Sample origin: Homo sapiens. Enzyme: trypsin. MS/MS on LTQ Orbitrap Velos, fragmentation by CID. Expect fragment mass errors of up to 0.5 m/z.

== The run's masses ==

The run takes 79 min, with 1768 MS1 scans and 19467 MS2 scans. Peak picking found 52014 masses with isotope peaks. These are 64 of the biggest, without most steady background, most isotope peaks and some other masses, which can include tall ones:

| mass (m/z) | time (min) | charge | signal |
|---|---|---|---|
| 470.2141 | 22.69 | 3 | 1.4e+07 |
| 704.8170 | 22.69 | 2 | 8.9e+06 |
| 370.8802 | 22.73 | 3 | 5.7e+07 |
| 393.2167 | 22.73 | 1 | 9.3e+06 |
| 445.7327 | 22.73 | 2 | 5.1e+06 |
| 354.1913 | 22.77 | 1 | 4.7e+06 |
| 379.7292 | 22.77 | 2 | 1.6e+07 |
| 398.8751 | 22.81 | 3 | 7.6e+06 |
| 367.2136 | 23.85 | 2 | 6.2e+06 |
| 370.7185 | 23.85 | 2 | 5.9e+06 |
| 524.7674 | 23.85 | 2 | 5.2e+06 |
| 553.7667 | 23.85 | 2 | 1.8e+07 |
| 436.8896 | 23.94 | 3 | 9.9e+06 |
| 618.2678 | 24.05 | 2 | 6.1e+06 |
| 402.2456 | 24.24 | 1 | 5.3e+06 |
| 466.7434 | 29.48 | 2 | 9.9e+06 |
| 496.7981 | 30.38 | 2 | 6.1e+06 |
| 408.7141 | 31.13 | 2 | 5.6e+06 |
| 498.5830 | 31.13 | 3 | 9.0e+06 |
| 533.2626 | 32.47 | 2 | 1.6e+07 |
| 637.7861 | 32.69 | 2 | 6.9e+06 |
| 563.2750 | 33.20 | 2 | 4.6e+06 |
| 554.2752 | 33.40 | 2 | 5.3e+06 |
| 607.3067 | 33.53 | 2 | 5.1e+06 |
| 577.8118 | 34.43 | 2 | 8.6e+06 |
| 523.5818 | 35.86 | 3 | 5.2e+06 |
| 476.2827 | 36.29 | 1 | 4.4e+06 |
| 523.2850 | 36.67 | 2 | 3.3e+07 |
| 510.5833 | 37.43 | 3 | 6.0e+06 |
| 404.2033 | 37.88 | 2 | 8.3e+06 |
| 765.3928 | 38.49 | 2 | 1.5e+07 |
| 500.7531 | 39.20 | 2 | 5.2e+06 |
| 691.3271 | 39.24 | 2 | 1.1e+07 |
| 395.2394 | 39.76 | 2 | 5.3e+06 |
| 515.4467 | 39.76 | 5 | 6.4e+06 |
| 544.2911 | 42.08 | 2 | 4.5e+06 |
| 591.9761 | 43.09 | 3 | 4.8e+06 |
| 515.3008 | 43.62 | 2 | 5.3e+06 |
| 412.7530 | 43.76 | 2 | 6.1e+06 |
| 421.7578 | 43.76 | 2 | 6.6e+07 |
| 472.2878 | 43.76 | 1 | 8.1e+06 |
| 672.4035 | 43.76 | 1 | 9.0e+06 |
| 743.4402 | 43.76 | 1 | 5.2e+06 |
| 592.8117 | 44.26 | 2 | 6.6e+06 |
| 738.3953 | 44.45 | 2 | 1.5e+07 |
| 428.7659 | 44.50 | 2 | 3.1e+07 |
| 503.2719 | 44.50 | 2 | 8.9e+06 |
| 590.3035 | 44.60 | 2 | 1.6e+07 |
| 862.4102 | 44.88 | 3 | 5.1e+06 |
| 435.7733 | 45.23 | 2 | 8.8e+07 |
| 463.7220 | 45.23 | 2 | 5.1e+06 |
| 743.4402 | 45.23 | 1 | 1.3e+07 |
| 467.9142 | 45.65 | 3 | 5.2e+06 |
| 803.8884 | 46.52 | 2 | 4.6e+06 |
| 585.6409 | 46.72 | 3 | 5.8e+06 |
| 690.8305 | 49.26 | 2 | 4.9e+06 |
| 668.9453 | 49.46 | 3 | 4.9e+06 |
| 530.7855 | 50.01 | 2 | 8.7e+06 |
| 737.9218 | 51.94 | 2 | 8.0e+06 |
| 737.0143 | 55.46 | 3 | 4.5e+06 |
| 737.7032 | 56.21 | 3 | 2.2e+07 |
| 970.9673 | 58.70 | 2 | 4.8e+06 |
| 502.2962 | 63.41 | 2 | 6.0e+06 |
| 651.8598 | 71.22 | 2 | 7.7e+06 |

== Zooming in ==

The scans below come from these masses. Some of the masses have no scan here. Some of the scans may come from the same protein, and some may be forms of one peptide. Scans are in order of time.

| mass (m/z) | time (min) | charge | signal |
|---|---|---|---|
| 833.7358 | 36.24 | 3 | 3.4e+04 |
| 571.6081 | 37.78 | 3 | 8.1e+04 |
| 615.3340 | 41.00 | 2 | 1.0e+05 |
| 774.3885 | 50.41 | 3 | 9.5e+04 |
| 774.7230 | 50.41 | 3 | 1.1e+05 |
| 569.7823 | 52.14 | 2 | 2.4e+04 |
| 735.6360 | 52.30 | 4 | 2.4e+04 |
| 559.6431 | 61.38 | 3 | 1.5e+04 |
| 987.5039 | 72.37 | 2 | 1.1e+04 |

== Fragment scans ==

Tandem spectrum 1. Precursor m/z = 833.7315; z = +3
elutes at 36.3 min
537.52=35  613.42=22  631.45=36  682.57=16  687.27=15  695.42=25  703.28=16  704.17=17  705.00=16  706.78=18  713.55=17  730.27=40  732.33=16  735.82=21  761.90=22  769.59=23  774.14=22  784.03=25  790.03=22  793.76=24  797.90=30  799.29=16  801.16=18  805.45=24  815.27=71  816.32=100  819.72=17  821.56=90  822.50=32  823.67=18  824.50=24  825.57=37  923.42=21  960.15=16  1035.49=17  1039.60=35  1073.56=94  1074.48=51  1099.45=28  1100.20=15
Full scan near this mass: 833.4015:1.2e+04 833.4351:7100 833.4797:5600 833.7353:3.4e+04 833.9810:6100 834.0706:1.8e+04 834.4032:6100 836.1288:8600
ID: APKPPTDGSTSPTSTPSEDQEALGK via the M+1 peak (90%)
From: Lysine-specific demethylase 2B (KDM2B, Q8NHM5)
Peak annotations:
1073.56 y10
1074.48 y10 iso1
730.27 y14^2+
631.45 y12^2+
1039.60 b11
537.52 y10^2+
824.50 y16^2+
805.45 b17^2+
761.90 b16^2+
774.14 y15^2+
713.55 b15^2+

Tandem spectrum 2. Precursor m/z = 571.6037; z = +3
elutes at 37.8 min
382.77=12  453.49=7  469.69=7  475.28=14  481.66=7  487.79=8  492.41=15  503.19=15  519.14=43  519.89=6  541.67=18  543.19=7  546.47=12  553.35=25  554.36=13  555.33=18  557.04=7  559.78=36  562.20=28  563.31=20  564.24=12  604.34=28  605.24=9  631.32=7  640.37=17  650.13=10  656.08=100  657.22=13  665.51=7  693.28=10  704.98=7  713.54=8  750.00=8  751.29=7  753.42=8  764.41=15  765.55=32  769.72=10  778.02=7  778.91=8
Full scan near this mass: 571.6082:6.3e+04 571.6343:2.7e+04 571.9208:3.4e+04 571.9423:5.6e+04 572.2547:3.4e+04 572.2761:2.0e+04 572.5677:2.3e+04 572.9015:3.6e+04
ID: SEKSEATDGGFTSQIR (90%)
From: ATPase family AAA domain-containing protein 5 (ATAD5, Q96QE3)
Peak annotations:
604.34 y5
555.33 b11^2+
541.67 y10^2+
640.37 b13-18^2+
503.19 y4
546.47 b11-18^2+
769.72 b15^2+
605.24 y5 iso1
713.54 b14^2+
543.19 b5-18
453.49 b9^2+
751.29 y6

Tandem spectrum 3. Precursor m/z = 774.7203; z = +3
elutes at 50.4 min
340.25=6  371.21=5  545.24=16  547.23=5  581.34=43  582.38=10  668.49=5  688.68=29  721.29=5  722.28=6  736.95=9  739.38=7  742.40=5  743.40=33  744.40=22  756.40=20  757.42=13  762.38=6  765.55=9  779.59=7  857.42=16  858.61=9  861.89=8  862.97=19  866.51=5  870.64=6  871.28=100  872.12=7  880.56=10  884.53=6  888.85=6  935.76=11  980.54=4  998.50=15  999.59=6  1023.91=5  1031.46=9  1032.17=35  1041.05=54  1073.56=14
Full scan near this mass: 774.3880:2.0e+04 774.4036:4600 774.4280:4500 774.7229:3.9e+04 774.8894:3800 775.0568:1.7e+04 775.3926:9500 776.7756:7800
ID: IQPLEPDSPTGLSENPTPATEK via the M+1 peak (80%)
From: Zinc finger and BTB domain-containing protein 21 (ZBTB21, Q9ULJ3), if the peptide is right
Peak annotations:
871.28 y17^2+
581.34 b5
743.40 y7
857.42 y8
545.24 y5
1073.56 y10
935.76 y18^2+
582.38 b5 iso1
858.61 y8 iso1
861.89 y17-18^2+
888.85 b17^2+
721.29 y14^2+
668.49 b13^2+

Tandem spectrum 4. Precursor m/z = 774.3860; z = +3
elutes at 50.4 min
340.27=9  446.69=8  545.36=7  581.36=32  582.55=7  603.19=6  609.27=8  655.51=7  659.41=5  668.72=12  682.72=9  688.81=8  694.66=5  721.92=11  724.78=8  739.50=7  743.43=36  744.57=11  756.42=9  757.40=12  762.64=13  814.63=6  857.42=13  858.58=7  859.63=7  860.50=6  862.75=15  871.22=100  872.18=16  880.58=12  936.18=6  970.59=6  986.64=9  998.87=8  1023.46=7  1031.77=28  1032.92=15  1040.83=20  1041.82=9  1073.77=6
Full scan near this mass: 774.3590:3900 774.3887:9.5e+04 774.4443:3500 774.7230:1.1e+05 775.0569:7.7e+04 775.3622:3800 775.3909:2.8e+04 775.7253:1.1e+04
ID: IQPLEPDSPTGLSENPTPATEK (90%)
From: Zinc finger and BTB domain-containing protein 21 (ZBTB21, Q9ULJ3)
Peak annotations:
871.22 y17^2+
743.43 y7
581.36 b5
1031.77 y20-18^2+
1040.83 y20^2+
857.42 y8
668.72 b13^2+
744.57 y7 iso1
986.64 y9
858.58 y8 iso1
1023.46 b20^2+
582.55 b5 iso1
545.36 y5
659.41 b13-18^2+

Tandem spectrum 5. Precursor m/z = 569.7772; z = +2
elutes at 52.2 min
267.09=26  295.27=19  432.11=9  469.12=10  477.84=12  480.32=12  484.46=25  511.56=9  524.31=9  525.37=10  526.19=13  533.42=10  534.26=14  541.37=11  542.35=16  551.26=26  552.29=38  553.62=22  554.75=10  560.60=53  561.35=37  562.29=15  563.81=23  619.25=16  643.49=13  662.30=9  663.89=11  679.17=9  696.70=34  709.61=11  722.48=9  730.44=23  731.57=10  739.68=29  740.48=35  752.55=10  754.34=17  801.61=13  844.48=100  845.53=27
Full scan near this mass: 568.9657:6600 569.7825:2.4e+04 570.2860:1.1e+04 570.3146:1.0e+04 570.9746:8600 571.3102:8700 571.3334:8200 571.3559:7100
ID: FFNSYYIGK (98%)
From: ATPase family AAA domain-containing protein 5 (ATAD5, Q96QE3)
Peak annotations:
844.48 y7
560.60 prec-18^2+
845.53 y7 iso1
730.44 y6
295.27 b2
643.49 y5
480.32 y4
731.57 y6 iso1

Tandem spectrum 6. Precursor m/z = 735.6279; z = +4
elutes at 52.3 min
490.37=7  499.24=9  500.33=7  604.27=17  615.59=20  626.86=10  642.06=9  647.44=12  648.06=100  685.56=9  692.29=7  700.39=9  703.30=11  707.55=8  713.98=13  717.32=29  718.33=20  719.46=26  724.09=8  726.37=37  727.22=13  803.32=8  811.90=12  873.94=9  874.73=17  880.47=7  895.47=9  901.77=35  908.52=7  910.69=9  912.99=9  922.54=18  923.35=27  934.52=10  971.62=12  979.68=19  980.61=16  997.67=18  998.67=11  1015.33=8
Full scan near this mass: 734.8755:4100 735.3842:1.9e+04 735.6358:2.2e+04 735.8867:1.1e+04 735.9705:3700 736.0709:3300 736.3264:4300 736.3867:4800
ID: HVIRPPPISPPPDSLPLDDGAAHVM[Oxidation]HR via the M+2 peak (55%); alternatively HVIRPPPISPPPDSLP[Oxidation]LDDGAAHVMHR via the M+2 peak (5%)
The doubt is over which residue is modified.
From: Lysine-specific demethylase 2B (KDM2B, Q8NHM5), if the peptide is right
Peak annotations for the leading candidate:
648.06 y18^3+
615.59 y17^3+
979.68 b9-18
922.54 y17^2+
997.67 b9
998.67 b9 iso1
873.94 y16^2+
910.69 b8
700.39 b6

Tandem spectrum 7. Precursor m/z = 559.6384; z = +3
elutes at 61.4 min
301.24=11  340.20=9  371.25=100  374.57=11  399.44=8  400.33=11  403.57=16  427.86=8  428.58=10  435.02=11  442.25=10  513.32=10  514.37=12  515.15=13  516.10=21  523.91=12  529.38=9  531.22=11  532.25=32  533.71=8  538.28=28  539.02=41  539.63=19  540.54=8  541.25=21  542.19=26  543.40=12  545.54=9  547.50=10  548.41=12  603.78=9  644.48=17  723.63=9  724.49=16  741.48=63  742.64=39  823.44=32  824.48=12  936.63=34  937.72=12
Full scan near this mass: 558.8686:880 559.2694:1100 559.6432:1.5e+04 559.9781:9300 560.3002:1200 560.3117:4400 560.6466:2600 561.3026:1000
ID: RDFLM[Oxidation]SGLPDLLKR (90%)
From: ATPase family AAA domain-containing protein 5 (ATAD5, Q96QE3)
Peak annotations:
371.25 y6^2+
741.48 y6
742.64 y6 iso1
936.63 b8
532.25 b4
823.44 b7
644.48 y5
724.49 y6-17
937.72 b8 iso1
824.48 b7 iso1
514.37 b4-18
529.38 y4
340.20 b5^2+
427.86 y7^2+

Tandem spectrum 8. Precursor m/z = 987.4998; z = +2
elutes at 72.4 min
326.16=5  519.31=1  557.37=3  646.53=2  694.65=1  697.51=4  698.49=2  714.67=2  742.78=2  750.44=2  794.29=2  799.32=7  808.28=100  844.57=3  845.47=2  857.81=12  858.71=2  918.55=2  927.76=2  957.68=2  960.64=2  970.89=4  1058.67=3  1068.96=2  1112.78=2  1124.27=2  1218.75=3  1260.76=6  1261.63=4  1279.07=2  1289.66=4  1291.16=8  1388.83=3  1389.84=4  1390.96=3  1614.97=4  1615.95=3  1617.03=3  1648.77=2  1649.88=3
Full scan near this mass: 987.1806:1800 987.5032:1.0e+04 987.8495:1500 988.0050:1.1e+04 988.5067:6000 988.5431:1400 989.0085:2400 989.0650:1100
ID: LFVPQESDTLFYHAPPL (99%)
From: Zinc finger and BTB domain-containing protein 21 (ZBTB21, Q9ULJ3)
Peak annotations:
808.28 y14^2+
857.81 y15^2+
326.16 y3
1614.97 y14
1389.84 y12
1615.95 y14 iso1
1390.96 y12 iso1
844.57 y7
1058.67 y9
557.37 a5
714.67 b6
750.44 y13-18^2+
1112.78 b10-18
1648.77 b14
845.47 y7 iso1

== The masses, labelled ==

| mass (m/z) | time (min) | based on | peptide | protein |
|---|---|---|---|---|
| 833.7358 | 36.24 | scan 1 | APKPPTDGSTSPTSTPSEDQEALGK via the M+1 peak | KDM2B |
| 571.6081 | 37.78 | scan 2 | SEKSEATDGGFTSQIR | ATAD5 |
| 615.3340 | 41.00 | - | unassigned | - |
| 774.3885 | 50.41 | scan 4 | IQPLEPDSPTGLSENPTPATEK | ZBTB21 |
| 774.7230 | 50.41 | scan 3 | IQPLEPDSPTGLSENPTPATEK via the M+1 peak (uncertain) | ZBTB21, if the peptide is right |
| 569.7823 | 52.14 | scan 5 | FFNSYYIGK | ATAD5 |
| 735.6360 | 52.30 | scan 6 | HVIRPPPISPPPDSLPLDDGAAHVM[Oxidation]HR via the M+2 peak (uncertain) | KDM2B, if the peptide is right |
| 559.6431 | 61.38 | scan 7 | RDFLM[Oxidation]SGLPDLLKR | ATAD5 |
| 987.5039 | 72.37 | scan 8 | LFVPQESDTLFYHAPPL | ZBTB21 |

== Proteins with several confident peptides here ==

- Scans 2, 5 and 7: 3 peptides of ATPase family AAA domain-containing protein 5 (ATAD5, Q96QE3). These scans cover residues 676-691, 835-848 and 1192-1200 of its 1844 residues.
- Scans 4 and 8: 2 peptides of Zinc finger and BTB domain-containing protein 21 (ZBTB21, Q9ULJ3). These scans cover residues 996-1034 of its 1066 residues. Scan 3 may belong here too.